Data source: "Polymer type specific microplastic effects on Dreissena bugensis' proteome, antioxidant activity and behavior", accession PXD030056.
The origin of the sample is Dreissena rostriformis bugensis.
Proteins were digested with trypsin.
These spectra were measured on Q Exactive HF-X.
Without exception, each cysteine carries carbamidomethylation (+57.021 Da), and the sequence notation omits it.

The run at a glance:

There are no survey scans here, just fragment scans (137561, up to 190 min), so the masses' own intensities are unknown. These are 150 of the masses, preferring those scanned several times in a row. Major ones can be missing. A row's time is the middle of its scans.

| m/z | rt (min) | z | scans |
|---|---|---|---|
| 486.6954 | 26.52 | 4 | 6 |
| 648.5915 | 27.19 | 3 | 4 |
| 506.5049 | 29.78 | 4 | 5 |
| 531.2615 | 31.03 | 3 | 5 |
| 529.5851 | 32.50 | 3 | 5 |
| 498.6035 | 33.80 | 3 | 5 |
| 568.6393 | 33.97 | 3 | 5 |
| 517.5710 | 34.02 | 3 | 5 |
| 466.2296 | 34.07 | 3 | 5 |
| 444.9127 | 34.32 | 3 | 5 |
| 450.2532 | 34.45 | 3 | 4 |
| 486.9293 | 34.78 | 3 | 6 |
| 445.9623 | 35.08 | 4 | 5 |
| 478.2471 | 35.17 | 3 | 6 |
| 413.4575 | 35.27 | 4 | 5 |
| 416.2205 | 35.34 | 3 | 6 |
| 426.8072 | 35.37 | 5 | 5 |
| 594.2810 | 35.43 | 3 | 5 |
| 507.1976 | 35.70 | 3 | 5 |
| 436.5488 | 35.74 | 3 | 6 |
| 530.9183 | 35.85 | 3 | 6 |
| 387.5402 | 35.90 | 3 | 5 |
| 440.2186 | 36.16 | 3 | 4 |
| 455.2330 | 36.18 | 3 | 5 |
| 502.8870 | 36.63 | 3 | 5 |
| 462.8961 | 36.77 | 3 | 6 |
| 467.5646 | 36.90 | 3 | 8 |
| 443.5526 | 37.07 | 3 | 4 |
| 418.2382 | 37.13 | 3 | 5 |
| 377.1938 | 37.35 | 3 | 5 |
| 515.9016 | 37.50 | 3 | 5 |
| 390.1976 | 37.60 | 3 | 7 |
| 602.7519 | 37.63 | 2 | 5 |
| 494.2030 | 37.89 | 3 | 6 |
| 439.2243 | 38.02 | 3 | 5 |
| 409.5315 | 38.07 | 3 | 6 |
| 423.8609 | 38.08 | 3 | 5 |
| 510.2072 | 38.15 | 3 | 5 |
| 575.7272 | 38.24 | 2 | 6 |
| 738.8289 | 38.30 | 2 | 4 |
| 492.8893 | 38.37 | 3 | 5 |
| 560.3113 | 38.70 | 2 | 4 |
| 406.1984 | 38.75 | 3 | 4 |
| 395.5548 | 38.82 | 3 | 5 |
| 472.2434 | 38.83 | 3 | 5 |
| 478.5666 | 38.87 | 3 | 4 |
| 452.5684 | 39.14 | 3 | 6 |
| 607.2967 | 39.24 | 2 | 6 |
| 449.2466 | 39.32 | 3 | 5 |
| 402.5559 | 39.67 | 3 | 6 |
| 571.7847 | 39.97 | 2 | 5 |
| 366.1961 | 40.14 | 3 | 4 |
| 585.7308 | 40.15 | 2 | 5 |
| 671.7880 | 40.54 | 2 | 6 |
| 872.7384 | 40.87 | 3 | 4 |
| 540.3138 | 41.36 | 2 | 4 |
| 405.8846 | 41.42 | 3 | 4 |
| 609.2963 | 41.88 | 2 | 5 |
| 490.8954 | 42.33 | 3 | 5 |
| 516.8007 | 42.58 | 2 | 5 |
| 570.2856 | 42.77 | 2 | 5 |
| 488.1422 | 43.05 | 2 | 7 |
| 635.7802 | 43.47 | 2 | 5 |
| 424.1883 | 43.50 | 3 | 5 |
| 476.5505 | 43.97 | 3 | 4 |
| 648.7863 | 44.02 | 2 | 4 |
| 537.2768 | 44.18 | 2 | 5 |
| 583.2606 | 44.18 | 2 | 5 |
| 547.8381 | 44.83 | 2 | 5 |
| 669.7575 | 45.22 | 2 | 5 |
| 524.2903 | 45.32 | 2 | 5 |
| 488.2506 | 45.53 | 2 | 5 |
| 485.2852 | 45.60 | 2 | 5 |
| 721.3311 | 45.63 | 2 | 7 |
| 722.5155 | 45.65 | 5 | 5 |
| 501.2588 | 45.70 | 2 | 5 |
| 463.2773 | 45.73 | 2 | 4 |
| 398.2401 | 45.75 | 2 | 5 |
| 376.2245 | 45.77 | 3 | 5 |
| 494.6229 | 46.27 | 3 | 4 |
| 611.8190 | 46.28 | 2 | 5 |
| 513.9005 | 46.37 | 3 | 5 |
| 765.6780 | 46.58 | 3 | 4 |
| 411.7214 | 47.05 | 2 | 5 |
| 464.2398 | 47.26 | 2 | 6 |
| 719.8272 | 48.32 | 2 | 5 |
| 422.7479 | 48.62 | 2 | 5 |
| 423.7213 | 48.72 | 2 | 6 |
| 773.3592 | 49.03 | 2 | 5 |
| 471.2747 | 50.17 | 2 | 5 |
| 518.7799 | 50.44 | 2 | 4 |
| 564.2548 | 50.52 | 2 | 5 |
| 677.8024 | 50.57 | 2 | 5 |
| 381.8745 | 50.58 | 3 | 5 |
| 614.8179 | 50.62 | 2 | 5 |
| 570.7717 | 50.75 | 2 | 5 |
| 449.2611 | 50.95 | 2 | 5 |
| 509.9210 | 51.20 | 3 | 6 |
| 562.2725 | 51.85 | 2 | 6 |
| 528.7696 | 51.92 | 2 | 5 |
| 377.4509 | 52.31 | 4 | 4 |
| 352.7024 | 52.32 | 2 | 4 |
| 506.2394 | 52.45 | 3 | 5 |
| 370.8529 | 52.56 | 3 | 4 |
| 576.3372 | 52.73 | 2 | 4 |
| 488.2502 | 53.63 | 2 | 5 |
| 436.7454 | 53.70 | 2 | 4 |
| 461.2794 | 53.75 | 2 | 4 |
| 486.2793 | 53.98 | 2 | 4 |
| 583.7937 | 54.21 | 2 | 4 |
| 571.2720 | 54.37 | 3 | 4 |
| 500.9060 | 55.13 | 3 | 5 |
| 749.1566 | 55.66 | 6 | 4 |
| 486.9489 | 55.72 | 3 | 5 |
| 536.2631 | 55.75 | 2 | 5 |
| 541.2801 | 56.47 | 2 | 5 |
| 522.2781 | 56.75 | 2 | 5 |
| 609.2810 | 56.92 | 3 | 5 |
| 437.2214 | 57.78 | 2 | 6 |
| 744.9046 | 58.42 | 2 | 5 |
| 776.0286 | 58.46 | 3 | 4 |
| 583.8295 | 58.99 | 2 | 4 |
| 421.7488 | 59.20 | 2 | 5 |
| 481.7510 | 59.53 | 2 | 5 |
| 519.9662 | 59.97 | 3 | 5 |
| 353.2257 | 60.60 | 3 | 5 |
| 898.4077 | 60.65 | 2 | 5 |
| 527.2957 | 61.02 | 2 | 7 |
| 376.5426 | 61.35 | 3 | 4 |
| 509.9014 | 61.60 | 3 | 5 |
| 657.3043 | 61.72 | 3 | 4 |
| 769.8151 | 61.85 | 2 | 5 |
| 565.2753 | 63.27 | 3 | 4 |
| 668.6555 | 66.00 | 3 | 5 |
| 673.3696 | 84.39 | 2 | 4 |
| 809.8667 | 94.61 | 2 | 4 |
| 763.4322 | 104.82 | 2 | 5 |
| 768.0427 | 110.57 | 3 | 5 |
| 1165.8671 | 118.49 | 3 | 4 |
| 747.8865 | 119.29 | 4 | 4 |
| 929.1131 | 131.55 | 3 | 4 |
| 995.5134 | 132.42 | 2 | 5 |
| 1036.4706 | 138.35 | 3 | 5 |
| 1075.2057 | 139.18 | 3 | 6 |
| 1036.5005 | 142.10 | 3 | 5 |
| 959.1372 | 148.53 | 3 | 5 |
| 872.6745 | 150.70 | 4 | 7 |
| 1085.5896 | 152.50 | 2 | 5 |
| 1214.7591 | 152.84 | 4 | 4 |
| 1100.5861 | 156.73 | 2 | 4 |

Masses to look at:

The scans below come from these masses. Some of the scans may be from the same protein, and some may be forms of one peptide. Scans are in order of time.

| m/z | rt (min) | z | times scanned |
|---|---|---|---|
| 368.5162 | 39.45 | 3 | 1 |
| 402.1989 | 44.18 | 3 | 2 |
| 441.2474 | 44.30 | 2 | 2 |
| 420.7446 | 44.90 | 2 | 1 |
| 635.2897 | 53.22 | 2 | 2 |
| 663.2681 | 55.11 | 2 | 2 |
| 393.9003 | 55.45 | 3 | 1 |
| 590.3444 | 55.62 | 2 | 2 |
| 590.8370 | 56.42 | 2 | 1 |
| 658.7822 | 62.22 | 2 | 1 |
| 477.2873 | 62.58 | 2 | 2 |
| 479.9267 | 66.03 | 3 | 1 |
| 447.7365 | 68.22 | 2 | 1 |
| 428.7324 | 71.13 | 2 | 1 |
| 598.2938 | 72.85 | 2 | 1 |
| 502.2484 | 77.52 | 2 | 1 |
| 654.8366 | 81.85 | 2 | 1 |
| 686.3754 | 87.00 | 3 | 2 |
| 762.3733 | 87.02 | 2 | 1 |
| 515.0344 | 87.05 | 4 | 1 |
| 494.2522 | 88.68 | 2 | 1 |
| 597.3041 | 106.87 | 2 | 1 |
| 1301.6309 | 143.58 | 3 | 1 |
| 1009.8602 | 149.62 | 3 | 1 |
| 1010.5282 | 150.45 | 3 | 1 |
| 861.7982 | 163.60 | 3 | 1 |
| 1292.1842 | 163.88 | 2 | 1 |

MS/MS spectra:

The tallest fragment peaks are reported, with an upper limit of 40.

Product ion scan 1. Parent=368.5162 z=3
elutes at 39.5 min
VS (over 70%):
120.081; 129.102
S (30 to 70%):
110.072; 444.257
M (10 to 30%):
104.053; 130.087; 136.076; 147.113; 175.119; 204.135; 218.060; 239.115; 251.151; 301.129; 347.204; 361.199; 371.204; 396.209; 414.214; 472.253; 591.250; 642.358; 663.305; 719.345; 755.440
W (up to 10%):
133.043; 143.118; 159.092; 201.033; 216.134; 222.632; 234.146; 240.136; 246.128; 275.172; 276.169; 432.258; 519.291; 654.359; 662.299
Peak identities: y1 at 147.11, y2 at 234.15, y3 at 371.20, y4 at 472.25, y6 at 642.36, y7 at 755.44, y1-H2O at 129.10, y1-NH3 at 130.09, y2-H2O at 216.13, Imm-M at 104.05, Imm-H at 110.07, Imm-C(cam) at 133.04
Suggested sequence: MGCLGITHSK (confidence 99%)

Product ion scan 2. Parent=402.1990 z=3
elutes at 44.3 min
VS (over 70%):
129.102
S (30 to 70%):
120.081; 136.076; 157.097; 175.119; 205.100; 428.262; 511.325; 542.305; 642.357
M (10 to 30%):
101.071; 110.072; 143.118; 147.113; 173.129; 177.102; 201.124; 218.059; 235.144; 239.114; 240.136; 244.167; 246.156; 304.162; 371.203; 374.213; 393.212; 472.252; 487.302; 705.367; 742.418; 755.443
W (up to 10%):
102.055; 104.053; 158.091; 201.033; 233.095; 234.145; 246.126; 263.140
Relative to scan 1, the neutral mass is about 101.05 Da heavier. Shared peaks include that scan's y1, y2, y3, y4, y6 and y7.
Peak identities: y1 at 147.11, y2 at 234.15, y3 at 371.20, y4 at 472.25, y6 at 642.36, y7 at 755.44, b2 at 233.10, y1-H2O at 129.10, y3-H2O++ at 177.10, a2 at 205.10, Imm-M at 104.05, Imm-H at 110.07
Suggested sequence: TMGCLGITHSK (confidence 99%)

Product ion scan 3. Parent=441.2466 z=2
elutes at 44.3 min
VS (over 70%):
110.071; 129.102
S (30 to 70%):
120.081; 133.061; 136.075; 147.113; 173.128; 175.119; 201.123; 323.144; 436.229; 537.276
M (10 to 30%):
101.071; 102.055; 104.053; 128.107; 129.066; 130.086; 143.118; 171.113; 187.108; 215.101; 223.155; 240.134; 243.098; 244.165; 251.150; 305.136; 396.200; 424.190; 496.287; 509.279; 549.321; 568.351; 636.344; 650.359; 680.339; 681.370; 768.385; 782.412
Peak identities: y1 at 133.06, y4 at 496.29, y6 at 681.37, y7 at 782.41, b2 at 201.12, b6 at 636.34, b3-H2O at 240.13, a2 at 173.13, internal-GQH at 323.14, internal-TGQH at 424.19, internal-GQHL at 436.23, Imm-Q at 101.07, Imm-H at 110.07
Suggested sequence: VTGQHLLN (confidence 99%)

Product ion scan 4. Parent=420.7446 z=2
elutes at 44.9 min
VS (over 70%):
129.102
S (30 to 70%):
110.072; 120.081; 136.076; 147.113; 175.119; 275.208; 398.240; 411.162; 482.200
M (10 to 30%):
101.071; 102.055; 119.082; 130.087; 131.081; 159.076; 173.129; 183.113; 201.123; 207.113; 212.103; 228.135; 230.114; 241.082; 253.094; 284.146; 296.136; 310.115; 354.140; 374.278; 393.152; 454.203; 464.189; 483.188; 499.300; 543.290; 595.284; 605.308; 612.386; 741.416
Peak identities: y1 at 147.11, y4 at 398.24, y7 at 741.42, b2 at 201.12, y1-H2O at 129.10, y1-NH3 at 130.09, b2-H2O at 183.11, a2 at 173.13, Imm-E at 102.06
Suggested sequence: VTEIPGPK (confidence 95%)

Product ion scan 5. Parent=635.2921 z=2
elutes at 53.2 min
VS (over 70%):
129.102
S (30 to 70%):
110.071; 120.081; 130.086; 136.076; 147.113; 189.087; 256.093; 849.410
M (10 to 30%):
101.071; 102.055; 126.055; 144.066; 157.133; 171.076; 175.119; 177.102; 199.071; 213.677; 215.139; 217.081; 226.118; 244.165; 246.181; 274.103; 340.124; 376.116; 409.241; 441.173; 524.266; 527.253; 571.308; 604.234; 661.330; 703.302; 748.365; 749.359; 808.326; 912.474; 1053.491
Peak identities: nothing assigned
Suggested sequence: unidentified

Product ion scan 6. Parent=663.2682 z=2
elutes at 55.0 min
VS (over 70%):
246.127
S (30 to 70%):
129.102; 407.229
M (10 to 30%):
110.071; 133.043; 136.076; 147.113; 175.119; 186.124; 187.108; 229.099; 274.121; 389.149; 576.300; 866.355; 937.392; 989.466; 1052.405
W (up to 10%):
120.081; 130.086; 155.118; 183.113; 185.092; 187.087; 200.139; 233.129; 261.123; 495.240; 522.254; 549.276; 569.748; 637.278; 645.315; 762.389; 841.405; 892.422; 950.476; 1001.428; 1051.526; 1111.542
Peak identities: y1 at 147.11, y3 at 407.23, y4 at 522.25, y5 at 637.28, y7 at 866.36, y8 at 937.39, y9 at 1052.41, b2 at 274.12, b3 at 389.15, y1-H2O at 129.10, y1-NH3 at 130.09, a1 at 133.04, a2 at 246.13, internal-PY-CO at 233.13, internal-PY at 261.12, Imm-Y at 136.08
Suggested sequence: CLDANDDDPYK (confidence 99%)

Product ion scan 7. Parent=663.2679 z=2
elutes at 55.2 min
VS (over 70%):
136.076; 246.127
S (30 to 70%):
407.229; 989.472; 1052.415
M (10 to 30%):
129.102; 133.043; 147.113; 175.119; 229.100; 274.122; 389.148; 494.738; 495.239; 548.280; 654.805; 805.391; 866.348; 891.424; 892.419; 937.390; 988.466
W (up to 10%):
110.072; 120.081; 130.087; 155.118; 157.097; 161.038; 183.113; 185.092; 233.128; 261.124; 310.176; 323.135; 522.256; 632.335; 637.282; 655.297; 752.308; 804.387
Same precursor as scan 6 and at about the same time. Recurring here: scan 6's b3, y1, y3, y4, y5, y7, y8 and y9.
Peak identities: y1 at 147.11, y2 at 310.18, y3 at 407.23, y4 at 522.26, y5 at 637.28, y6 at 752.31, y7 at 866.35, y8 at 937.39, y9 at 1052.42, b2 at 274.12, b3 at 389.15, y1-H2O at 129.10, y1-NH3 at 130.09, a1 at 133.04, a2 at 246.13, internal-PY-CO at 233.13, internal-PY at 261.12, Imm-Y at 136.08
Suggested sequence: CLDANDDDPYK (confidence 99%)

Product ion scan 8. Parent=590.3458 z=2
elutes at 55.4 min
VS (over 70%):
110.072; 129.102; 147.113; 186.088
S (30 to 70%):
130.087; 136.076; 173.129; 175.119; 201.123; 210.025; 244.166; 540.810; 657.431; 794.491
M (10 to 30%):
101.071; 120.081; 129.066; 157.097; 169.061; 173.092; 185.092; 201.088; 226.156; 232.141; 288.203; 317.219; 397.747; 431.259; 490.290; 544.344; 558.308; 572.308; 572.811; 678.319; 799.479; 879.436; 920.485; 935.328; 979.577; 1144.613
Relative to scan 3, this peptide measures about 298.20 Da heavier. Recurring here: scan 3's b2. Moved by the same mass: scan 3's y1 to 431.26 (y4 here), y4 to 794.49 (y7 here), y6 to 979.58 (y9 here).
Peak identities: y1 at 147.11, y3 at 317.22, y4 at 431.26, y5 at 544.34, y6 at 657.43, y7 at 794.49, y7++ at 397.75, y9 at 979.58, y9++ at 490.29, y10++ at 540.81, b2 at 201.12, b9 at 920.49, y1-H2O at 129.10, y1-NH3 at 130.09, a2 at 173.13, internal-GQ at 186.09, Imm-Q at 101.07, Imm-H at 110.07
Suggested sequence: VTGQHLLNGLK (confidence 99%)

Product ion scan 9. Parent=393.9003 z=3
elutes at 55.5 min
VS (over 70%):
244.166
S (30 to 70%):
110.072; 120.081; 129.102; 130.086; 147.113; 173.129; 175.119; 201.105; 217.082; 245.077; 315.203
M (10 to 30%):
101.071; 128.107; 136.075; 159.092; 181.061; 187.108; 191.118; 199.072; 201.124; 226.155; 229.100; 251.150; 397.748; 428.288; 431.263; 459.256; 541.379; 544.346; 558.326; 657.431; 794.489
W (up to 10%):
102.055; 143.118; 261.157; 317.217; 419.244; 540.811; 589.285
Same neutral mass as scan 8, at another charge and at about the same time. The peaks in common include that scan's y1, y3, y4, y5, y6, y7, y7++ and y10++.
Peak identities: y1 at 147.11, y3 at 317.22, y4 at 431.26, y5 at 544.35, y6 at 657.43, y7 at 794.49, y7++ at 397.75, y10++ at 540.81, b2 at 201.12, y1-H2O at 129.10, y1-NH3 at 130.09, a2 at 173.13, Imm-Q at 101.07, Imm-H at 110.07
Suggested sequence: VTGQHLLNGLK (confidence 99%)

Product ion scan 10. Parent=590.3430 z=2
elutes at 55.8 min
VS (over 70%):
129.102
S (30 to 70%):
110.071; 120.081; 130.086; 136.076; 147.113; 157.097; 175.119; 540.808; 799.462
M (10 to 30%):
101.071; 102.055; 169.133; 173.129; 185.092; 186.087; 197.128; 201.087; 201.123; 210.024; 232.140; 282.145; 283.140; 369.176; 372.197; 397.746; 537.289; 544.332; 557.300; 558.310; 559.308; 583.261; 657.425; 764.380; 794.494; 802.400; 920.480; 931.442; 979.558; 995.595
Same precursor as scan 8 and at about the same time. Recurring here: that scan's b9, y1, y5, y6, y7, y7++, y9 and y10++.
Peak identities: y1 at 147.11, y5 at 544.33, y6 at 657.43, y7 at 794.49, y7++ at 397.75, y9 at 979.56, y10++ at 540.81, b2 at 201.12, b9 at 920.48, y1-H2O at 129.10, y1-NH3 at 130.09, b4-NH3 at 369.18, a2 at 173.13, Imm-Q at 101.07, Imm-H at 110.07
Suggested sequence: VTGQHLLNGLK (confidence 99%)

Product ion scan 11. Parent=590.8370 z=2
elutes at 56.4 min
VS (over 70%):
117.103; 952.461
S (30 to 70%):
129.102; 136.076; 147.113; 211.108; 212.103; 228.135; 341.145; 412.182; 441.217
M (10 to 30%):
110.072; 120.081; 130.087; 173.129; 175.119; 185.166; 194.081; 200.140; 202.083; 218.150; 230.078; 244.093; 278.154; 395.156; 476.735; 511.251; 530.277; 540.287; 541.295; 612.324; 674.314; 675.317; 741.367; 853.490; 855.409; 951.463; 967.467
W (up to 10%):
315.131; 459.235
Peak identities: nothing assigned
Suggested sequence: no confident match

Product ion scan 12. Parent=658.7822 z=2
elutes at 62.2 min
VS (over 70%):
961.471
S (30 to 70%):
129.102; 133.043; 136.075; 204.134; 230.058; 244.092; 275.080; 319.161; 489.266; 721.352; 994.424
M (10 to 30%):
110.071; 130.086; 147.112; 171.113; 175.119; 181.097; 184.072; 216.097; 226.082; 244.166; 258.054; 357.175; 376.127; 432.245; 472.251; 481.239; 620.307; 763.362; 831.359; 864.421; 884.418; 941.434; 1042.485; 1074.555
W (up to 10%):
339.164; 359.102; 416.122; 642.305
Peak identities: y1 at 147.11, y2 at 204.13, y3 at 319.16, y4 at 432.25, y5 at 489.27, y6 at 620.31, y7 at 721.35, y8 at 884.42, y9 at 941.43, y10 at 1042.49, b2 at 275.08, b3 at 376.13, y1-H2O at 129.10, y1-NH3 at 130.09, b2-NH3 at 258.05, b3-NH3 at 359.10, b4-NH3 at 416.12, a1 at 133.04, internal-GI at 171.11, internal-NT at 216.10, Imm-Y at 136.08
Suggested sequence: CNTGYTMGIDGK (confidence 99%)

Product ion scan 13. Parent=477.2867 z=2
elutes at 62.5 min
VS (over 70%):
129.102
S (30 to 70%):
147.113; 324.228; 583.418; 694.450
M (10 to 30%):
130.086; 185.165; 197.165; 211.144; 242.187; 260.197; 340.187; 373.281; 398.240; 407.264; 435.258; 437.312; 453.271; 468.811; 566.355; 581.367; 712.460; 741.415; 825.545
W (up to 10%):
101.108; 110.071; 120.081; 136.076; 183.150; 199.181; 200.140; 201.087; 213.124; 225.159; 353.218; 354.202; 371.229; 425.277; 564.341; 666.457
Relative to scan 4, the neutral mass is about 113.08 Da heavier. Shared peaks include that scan's y1, y4 and y7.
Peak identities: y1 at 147.11, y4 at 398.24, y7 at 741.42, y1-H2O at 129.10, y1-NH3 at 130.09, a2 at 185.17, Imm-K at 101.11
Suggested sequence: IVTEIPGPK (confidence 90%)

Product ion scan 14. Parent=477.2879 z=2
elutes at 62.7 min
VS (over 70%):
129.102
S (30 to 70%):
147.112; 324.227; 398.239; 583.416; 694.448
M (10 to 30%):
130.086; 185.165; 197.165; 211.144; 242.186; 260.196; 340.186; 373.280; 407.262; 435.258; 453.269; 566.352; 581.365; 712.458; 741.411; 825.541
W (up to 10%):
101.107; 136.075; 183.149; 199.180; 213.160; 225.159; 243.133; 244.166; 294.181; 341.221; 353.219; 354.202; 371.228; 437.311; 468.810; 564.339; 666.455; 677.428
Same precursor as scan 13 and at about the same time. The peaks in common include scan 13's y1, y4 and y7.
Peak identities: y1 at 147.11, y2 at 244.17, y4 at 398.24, y7 at 741.41, b2 at 213.16, y1-H2O at 129.10, y1-NH3 at 130.09, a2 at 185.17, internal-EIP at 340.19, Imm-K at 101.11
Suggested sequence: IVTEIPGPK (confidence 98%)

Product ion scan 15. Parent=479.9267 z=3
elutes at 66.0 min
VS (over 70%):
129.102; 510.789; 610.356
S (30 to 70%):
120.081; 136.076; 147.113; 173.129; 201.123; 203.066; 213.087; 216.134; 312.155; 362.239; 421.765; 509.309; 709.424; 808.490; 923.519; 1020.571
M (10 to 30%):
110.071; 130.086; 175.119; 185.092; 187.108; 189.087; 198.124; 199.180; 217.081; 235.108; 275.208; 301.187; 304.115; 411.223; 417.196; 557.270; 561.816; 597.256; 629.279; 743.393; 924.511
Peak identities: y1 at 147.11, y2 at 275.21, y3 at 362.24, y4 at 509.31, y5 at 610.36, y6 at 709.42, y7 at 808.49, y8 at 923.52, y9 at 1020.57, y9++ at 510.79, b2 at 201.12, b4 at 417.20, b6 at 629.28, y1-H2O at 129.10, y1-NH3 at 130.09, a2 at 173.13, internal-PD-CO at 185.09, internal-DT-CO at 189.09, internal-SK-H2O at 198.12, internal-SD at 203.07, internal-PD at 213.09, internal-SK at 216.13, internal-DT at 217.08, internal-FS at 235.11, internal-SDT at 304.12, internal-PDV at 312.16, internal-PDVV at 411.22, Imm-F at 120.08
Suggested sequence: LSDTPDVVTFSKK as its M+1 isotope (confidence 99%)

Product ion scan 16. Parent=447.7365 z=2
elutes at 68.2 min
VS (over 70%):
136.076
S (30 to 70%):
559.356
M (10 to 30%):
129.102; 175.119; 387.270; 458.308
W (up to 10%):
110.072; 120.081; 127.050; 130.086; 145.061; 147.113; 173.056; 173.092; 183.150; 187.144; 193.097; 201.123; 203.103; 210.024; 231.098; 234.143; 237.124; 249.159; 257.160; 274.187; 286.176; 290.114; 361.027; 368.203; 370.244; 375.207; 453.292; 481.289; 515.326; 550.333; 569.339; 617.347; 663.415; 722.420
Peak identities: y1 at 175.12, y2 at 274.19, y3 at 387.27, y4 at 458.31, y5 at 559.36, y6 at 722.42, b2 at 173.06, y2-NH3 at 257.16, y3-NH3 at 370.24, a2 at 145.06, internal-TA at 173.09, internal-TAL at 286.18, Imm-Y at 136.08
Suggested sequence: DGYTALVR (confidence 99%)

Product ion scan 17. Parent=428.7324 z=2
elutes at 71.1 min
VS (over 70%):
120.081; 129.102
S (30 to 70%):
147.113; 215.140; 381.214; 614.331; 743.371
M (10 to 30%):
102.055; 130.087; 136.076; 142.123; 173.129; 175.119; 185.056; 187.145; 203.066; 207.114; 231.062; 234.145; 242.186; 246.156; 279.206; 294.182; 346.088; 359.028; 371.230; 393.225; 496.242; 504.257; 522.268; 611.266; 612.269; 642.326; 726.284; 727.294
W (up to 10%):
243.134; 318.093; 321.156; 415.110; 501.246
Peak identities: y1 at 147.11, y2 at 234.15, y3 at 381.21, y6 at 642.33, y7 at 743.37, b2 at 215.14, y1-H2O at 129.10, y1-NH3 at 130.09, a2 at 187.15, Imm-F at 120.08
Suggested sequence: LTGGFFSK (confidence 99%)

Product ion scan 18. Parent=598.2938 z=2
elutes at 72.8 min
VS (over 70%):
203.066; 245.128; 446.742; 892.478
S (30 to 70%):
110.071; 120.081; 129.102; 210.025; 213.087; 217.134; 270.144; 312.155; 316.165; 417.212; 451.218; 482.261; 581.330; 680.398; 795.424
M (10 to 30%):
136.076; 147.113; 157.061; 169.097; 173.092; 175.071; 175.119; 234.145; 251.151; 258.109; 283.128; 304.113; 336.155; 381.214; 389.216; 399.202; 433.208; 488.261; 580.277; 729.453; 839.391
Peak identities: y1 at 147.11, y2 at 234.15, y3 at 381.21, y4 at 482.26, y5 at 581.33, y6 at 680.40, y7 at 795.42, y8 at 892.48, y8++ at 446.74, b2 at 203.07, b3 at 304.11, y1-H2O at 129.10, y9-H2O++ at 488.26, a2 at 175.07, internal-PD at 213.09, internal-PDV at 312.16, internal-TFS at 336.16, Imm-F at 120.08
Suggested sequence: SDTPDVVTFSK (confidence 99%)

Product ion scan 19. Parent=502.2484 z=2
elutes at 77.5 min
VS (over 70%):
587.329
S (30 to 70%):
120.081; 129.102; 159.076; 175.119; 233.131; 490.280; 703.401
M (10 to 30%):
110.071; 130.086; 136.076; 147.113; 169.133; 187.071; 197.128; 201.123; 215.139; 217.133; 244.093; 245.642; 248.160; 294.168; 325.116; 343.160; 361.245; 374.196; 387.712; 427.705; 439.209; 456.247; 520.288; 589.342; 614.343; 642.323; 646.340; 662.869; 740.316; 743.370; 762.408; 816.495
Relative to scan 17, this peptide measures about 147.03 Da heavier. Shared peaks include that scan's y1, y6 and y7.
Peak identities: y1 at 147.11, y6 at 642.32, y7 at 743.37, y1-H2O at 129.10, y1-NH3 at 130.09, b2-CH4SO at 197.13, a2 at 233.13, Imm-F at 120.08
Suggested sequence: M(+15.99)LTGGFFSK (confidence 90%)

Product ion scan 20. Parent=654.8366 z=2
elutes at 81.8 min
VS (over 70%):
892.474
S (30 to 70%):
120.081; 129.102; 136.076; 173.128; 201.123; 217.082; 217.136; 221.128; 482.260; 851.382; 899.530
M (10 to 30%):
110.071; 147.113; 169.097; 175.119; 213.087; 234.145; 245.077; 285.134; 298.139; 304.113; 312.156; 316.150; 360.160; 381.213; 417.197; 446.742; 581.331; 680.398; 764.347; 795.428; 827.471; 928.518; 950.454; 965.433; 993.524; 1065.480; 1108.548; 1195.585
Relative to scan 18, the neutral mass is about 113.09 Da heavier. Recurring here: scan 18's y2, y3, y4, y5, y6, y7, y8 and y8++. Moved by the same mass: that scan's b2 to 316.15 (b3 here), b3 to 417.20 (b4 here).
Peak identities: y1 at 147.11, y2 at 234.15, y3 at 381.21, y4 at 482.26, y5 at 581.33, y6 at 680.40, y7 at 795.43, y8 at 892.47, y8++ at 446.74, y9 at 993.52, y10 at 1108.55, y11 at 1195.59, b2 at 201.12, b3 at 316.15, b4 at 417.20, y1-H2O at 129.10, b3-H2O at 298.14, a2 at 173.13, internal-PD at 213.09, internal-DT at 217.08, internal-SDT at 304.11, internal-PDV at 312.16, Imm-F at 120.08
Suggested sequence: LSDTPDVVTFSK (confidence 99%)

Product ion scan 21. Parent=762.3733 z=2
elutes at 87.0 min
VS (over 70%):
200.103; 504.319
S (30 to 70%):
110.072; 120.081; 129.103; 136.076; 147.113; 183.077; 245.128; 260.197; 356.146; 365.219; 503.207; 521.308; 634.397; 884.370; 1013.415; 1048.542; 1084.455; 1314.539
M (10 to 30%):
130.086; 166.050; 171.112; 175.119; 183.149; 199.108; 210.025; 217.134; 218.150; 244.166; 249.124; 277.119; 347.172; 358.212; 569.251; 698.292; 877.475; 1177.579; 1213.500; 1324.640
Peak identities: y1 at 147.11, y2 at 218.15, y3 at 365.22, y5 at 521.31, y6 at 634.40, y8 at 877.48, y10 at 1048.54, y11 at 1177.58, b2 at 200.10, b3 at 347.17, y1-H2O at 129.10, y1-NH3 at 130.09, b2-NH3 at 183.08, internal-IG at 171.11, internal-FE-CO at 249.12, internal-FE at 277.12, Imm-F at 120.08
Suggested sequence: AQFEGNNEIGVFAK (confidence 90%)

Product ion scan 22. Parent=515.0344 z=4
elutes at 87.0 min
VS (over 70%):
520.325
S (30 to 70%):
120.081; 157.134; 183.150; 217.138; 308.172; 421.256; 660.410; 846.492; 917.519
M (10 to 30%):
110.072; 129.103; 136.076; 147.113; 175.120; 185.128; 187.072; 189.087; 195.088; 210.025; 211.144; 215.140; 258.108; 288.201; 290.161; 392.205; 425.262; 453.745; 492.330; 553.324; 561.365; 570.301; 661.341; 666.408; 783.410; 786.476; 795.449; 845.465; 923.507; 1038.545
Peak identities: y1 at 175.12, y2 at 288.20, y3 at 425.26, y4 at 553.32, y5 at 666.41, y6 at 795.45, y7 at 923.51, y8 at 1038.55, y9++ at 570.30, b2 at 195.09, b3 at 308.17, b4 at 421.26, b5 at 520.33, y7-NH3++ at 453.75, b3-H2O at 290.16, a5 at 492.33, internal-PI-CO at 183.15, internal-ST at 189.09, internal-PI at 211.14, internal-QE at 258.11, Imm-H at 110.07
Suggested sequence: HGLLVPISTTDQELQHIR (confidence 99%)

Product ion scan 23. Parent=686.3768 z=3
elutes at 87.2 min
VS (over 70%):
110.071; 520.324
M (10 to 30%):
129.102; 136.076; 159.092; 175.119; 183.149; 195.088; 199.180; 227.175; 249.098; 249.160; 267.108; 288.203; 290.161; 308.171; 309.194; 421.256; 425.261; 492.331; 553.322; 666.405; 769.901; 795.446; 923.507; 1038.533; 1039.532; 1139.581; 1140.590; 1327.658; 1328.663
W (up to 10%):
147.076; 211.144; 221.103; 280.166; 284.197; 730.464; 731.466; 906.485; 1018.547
The same neutral mass as scan 22, in a different charge state and at about the same time. Recurring here: scan 22's y1, y2, y3, y4, y5, y6, y7 and y8.
Peak identities: y1 at 175.12, y2 at 288.20, y3 at 425.26, y4 at 553.32, y5 at 666.41, y6 at 795.45, y7 at 923.51, y8 at 1038.53, y9 at 1139.58, y11 at 1327.66, b2 at 195.09, b3 at 308.17, b4 at 421.26, b5 at 520.32, b6++ at 309.19, b7 at 730.46, y7-NH3 at 906.49, b3-H2O at 290.16, a5 at 492.33, internal-PI-CO at 183.15, internal-LL-CO at 199.18, internal-PI at 211.14, internal-LL at 227.18, internal-GLL at 284.20, Imm-H at 110.07, y8 iso1 at 1039.53, y9 iso1 at 1140.59
Suggested sequence: HGLLVPISTTDQELQHIR (confidence 99%)

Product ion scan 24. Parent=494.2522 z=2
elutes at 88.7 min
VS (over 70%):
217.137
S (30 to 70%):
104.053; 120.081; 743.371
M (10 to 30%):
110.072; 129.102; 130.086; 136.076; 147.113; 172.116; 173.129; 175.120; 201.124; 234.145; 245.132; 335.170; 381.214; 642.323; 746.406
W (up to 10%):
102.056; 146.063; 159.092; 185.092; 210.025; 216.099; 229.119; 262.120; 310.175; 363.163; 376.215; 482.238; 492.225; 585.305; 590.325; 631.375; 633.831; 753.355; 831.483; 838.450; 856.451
Against scan 19, this peptide measures about 15.99 Da lighter. The peaks in common include that scan's y1, y6 and y7.
Peak identities: y1 at 147.11, y2 at 234.15, y3 at 381.21, y5 at 585.31, y6 at 642.32, y7 at 743.37, y8 at 856.45, b2 at 245.13, y1-H2O at 129.10, y1-NH3 at 130.09, y8-H2O at 838.45, a2 at 217.14, internal-TGG at 216.10, internal-GGF at 262.12, Imm-M at 104.05, Imm-F at 120.08
Suggested sequence: MLTGGFFSK (confidence 99%)

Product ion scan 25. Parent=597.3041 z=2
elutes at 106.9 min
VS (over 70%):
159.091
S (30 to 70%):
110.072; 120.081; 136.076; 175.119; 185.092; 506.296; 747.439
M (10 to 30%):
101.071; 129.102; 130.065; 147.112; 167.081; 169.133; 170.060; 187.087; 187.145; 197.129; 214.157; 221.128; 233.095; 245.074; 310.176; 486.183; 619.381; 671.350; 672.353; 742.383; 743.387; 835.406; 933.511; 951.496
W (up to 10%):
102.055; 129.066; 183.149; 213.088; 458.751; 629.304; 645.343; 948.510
Peak identities: y1 at 147.11, y2 at 310.18, y4 at 506.30, y5 at 619.38, y7 at 747.44, y8 at 933.51, y1-H2O at 129.10, y8-NH3++ at 458.75, b4-H2O at 486.18, a1 at 102.06, a2 at 233.10, internal-GA-CO at 101.07, internal-GA at 129.07, internal-PV-CO at 169.13, internal-PV at 197.13, Imm-Y at 136.08, Imm-W at 159.09
Suggested sequence: EMWGALPVYK (confidence 99%)

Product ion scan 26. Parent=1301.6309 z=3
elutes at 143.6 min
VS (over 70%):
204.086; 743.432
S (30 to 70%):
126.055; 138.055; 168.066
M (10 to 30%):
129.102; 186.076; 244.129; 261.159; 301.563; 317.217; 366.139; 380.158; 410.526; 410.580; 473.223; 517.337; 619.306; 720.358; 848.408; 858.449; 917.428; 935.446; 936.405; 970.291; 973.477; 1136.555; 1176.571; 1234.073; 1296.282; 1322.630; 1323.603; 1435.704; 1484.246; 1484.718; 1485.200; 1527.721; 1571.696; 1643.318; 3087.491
Peak identities: y3 at 317.22, y5 at 517.34, y7 at 743.43, y8 at 858.45, y9 at 973.48, y10 at 1136.56, b2 at 261.16, y1-H2O at 129.10, b26-NH3++ at 1571.70
Suggested sequence: IFDQETQSPYFNYVNQGVTHQIRYDDPESLGIK as its M+1 isotope (confidence 55%)

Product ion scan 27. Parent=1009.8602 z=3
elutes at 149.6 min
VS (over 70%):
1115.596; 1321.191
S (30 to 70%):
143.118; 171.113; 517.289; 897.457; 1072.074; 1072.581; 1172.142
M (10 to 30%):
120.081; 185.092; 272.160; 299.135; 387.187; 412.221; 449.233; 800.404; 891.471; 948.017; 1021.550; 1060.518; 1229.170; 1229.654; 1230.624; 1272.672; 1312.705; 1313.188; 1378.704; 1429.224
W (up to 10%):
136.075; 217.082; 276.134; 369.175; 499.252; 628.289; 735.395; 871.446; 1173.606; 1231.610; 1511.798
Peak identities: y4 at 517.29, y7 at 800.40, y8 at 897.46, y8++ at 449.23, y9 at 1060.52, y10 at 1173.61, y11 at 1230.62, y14 at 1511.80, y17++ at 948.02, y18++ at 1021.55, y19++ at 1072.07, y20++ at 1115.60, y21++ at 1172.14, y23++ at 1272.67, y24++ at 1321.19, y25++ at 1378.70, y26++ at 1429.22, b2 at 171.11, b3 at 272.16, b4 at 387.19, b4-H2O at 369.18, a2 at 143.12, internal-PS at 185.09, internal-TD at 217.08, internal-PSN at 299.14, internal-PSNL at 412.22, internal-PSNLS at 499.25, Imm-F at 120.08, Imm-Y at 136.08, y19++ iso1 at 1072.58
Suggested sequence: AVTDPSNLSTFVNR(+14.02)PALGIYPPADWVGR (confidence 75%)

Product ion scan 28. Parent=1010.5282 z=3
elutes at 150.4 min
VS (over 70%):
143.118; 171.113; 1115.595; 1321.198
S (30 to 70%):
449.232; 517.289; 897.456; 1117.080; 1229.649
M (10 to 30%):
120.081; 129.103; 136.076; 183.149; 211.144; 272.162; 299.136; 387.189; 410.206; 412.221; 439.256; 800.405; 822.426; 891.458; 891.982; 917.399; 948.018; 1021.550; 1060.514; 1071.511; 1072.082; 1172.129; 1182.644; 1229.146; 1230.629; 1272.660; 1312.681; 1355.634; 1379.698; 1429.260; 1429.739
Peak identities: y4 at 517.29, y7 at 800.41, y8 at 897.46, y8++ at 449.23, y9 at 1060.51, y11 at 1230.63, y25++ at 1379.70, b2 at 171.11, b3 at 272.16, b4 at 387.19, b21++ at 1115.60, b17-H2O++ at 891.46, a2 at 143.12, Imm-F at 120.08, Imm-Y at 136.08
Suggested sequence: AVTDP(+15.99)SNLSTFVNRPALGIYPPADWVGR (confidence 20%); or AVTDPSNLSTFVNRP(+15.99)ALGIYPPADWVGR (confidence 15%)

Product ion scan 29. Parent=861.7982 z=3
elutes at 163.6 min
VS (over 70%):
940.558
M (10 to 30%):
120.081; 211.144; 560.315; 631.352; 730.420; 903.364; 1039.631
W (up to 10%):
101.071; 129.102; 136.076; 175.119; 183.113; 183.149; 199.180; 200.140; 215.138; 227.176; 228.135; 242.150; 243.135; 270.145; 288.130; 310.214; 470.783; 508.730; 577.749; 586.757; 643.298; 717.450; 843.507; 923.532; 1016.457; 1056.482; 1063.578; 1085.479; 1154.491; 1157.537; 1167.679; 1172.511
Peak identities: nothing assigned
Suggested sequence: none found

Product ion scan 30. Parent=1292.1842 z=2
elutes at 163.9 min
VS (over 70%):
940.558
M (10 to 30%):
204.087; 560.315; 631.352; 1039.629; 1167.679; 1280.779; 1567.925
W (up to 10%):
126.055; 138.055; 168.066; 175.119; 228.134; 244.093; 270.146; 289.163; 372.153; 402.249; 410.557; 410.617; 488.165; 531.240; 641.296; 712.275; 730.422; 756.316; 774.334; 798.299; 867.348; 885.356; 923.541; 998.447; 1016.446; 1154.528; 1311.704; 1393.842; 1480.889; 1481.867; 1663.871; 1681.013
Peak identities: nothing assigned
Suggested sequence: unassigned

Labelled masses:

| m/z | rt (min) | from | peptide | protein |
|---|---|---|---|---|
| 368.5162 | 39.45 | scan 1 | MGCLGITHSK | (S)-3-amino-2-methylpropionate transaminase (A0A9D4RIS5) |
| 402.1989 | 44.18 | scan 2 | TMGCLGITHSK | (S)-3-amino-2-methylpropionate transaminase (A0A9D4RIS5) |
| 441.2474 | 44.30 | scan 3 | VTGQHLLN | (S)-3-amino-2-methylpropionate transaminase (A0A9D4RIS5) |
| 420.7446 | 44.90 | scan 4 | VTEIPGPK | (S)-3-amino-2-methylpropionate transaminase (A0A9D4RIS5) |
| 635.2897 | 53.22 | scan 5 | unlabelled | - |
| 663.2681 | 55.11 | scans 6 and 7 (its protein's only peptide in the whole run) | CLDANDDDPYK | Uncharacterized protein (A0A9D4KVR0) (rests on one peptide) |
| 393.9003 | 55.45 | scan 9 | VTGQHLLNGLK | (S)-3-amino-2-methylpropionate transaminase (A0A9D4RIS5) |
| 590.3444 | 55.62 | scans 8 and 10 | VTGQHLLNGLK | (S)-3-amino-2-methylpropionate transaminase (A0A9D4RIS5) |
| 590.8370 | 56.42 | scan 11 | unlabelled | - |
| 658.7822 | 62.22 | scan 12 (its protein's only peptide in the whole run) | CNTGYTMGIDGK | Uncharacterized protein (A0A9D4J2K8) (rests on one peptide) |
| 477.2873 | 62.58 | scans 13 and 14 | IVTEIPGPK | (S)-3-amino-2-methylpropionate transaminase (A0A9D4RIS5) |
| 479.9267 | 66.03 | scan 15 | LSDTPDVVTFSKK as its M+1 isotope | (S)-3-amino-2-methylpropionate transaminase (A0A9D4RIS5) |
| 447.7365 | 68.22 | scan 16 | DGYTALVR | Di-N-acetylchitobiase (A0A9D4HJ44) |
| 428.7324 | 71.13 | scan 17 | LTGGFFSK | (S)-3-amino-2-methylpropionate transaminase (A0A9D4RIS5) |
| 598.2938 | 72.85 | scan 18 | SDTPDVVTFSK | (S)-3-amino-2-methylpropionate transaminase (A0A9D4RIS5) |
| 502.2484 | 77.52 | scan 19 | M(+15.99)LTGGFFSK | (S)-3-amino-2-methylpropionate transaminase (A0A9D4RIS5) |
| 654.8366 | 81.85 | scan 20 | LSDTPDVVTFSK | (S)-3-amino-2-methylpropionate transaminase (A0A9D4RIS5) |
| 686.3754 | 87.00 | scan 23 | HGLLVPISTTDQELQHIR | EIF6 |
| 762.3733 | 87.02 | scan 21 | AQFEGNNEIGVFAK | EIF6 |
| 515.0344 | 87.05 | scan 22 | HGLLVPISTTDQELQHIR | EIF6 |
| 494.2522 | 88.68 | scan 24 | MLTGGFFSK | (S)-3-amino-2-methylpropionate transaminase (A0A9D4RIS5) |
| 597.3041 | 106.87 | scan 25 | EMWGALPVYK | Di-N-acetylchitobiase (A0A9D4HJ44) |
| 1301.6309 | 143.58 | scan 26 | IFDQETQSPYFNYVNQGVTHQIRYDDPESLGIK as its M+1 isotope (uncertain) | Di-N-acetylchitobiase (A0A9D4HJ44), if the peptide is right |
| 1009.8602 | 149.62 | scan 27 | AVTDPSNLSTFVNR(+14.02)PALGIYPPADWVGR (uncertain) | (S)-3-amino-2-methylpropionate transaminase (A0A9D4RIS5), if the peptide is right |
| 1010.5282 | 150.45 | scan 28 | AVTDP(+15.99)SNLSTFVNRPALGIYPPADWVGR (only a guess) | (S)-3-amino-2-methylpropionate transaminase (A0A9D4RIS5), if the peptide is right |
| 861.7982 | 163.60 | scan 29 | unlabelled | - |
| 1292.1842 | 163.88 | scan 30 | unlabelled | - |

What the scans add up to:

- Scans 1, 2, 3, 4, 8, 9, 10, 13, 14, 15, 17, 18, 19, 20 and 24: 11 peptides of (S)-3-amino-2-methylpropionate transaminase (DPMN_032975, A0A9D4RIS5, Dreissena polymorpha). These scans cover residues 44-52, 219-229, 344-365 and 408-418 of its 499 residues. Scans 27 and 28 may belong here too.
- Scans 16 and 25: 2 peptides of Di-N-acetylchitobiase (DPMN_062221, A0A9D4HJ44, Dreissena polymorpha). These scans cover residues 152-159 and 371-380 of its 389 residues. Scan 26 may belong here too.
- Scans 21, 22 and 23: 2 peptides of Eukaryotic translation initiation factor 6 (EIF6, A0A9D4EBS8, Dreissena polymorpha). These scans cover residues 5-18 and 68-85 of its 330 residues.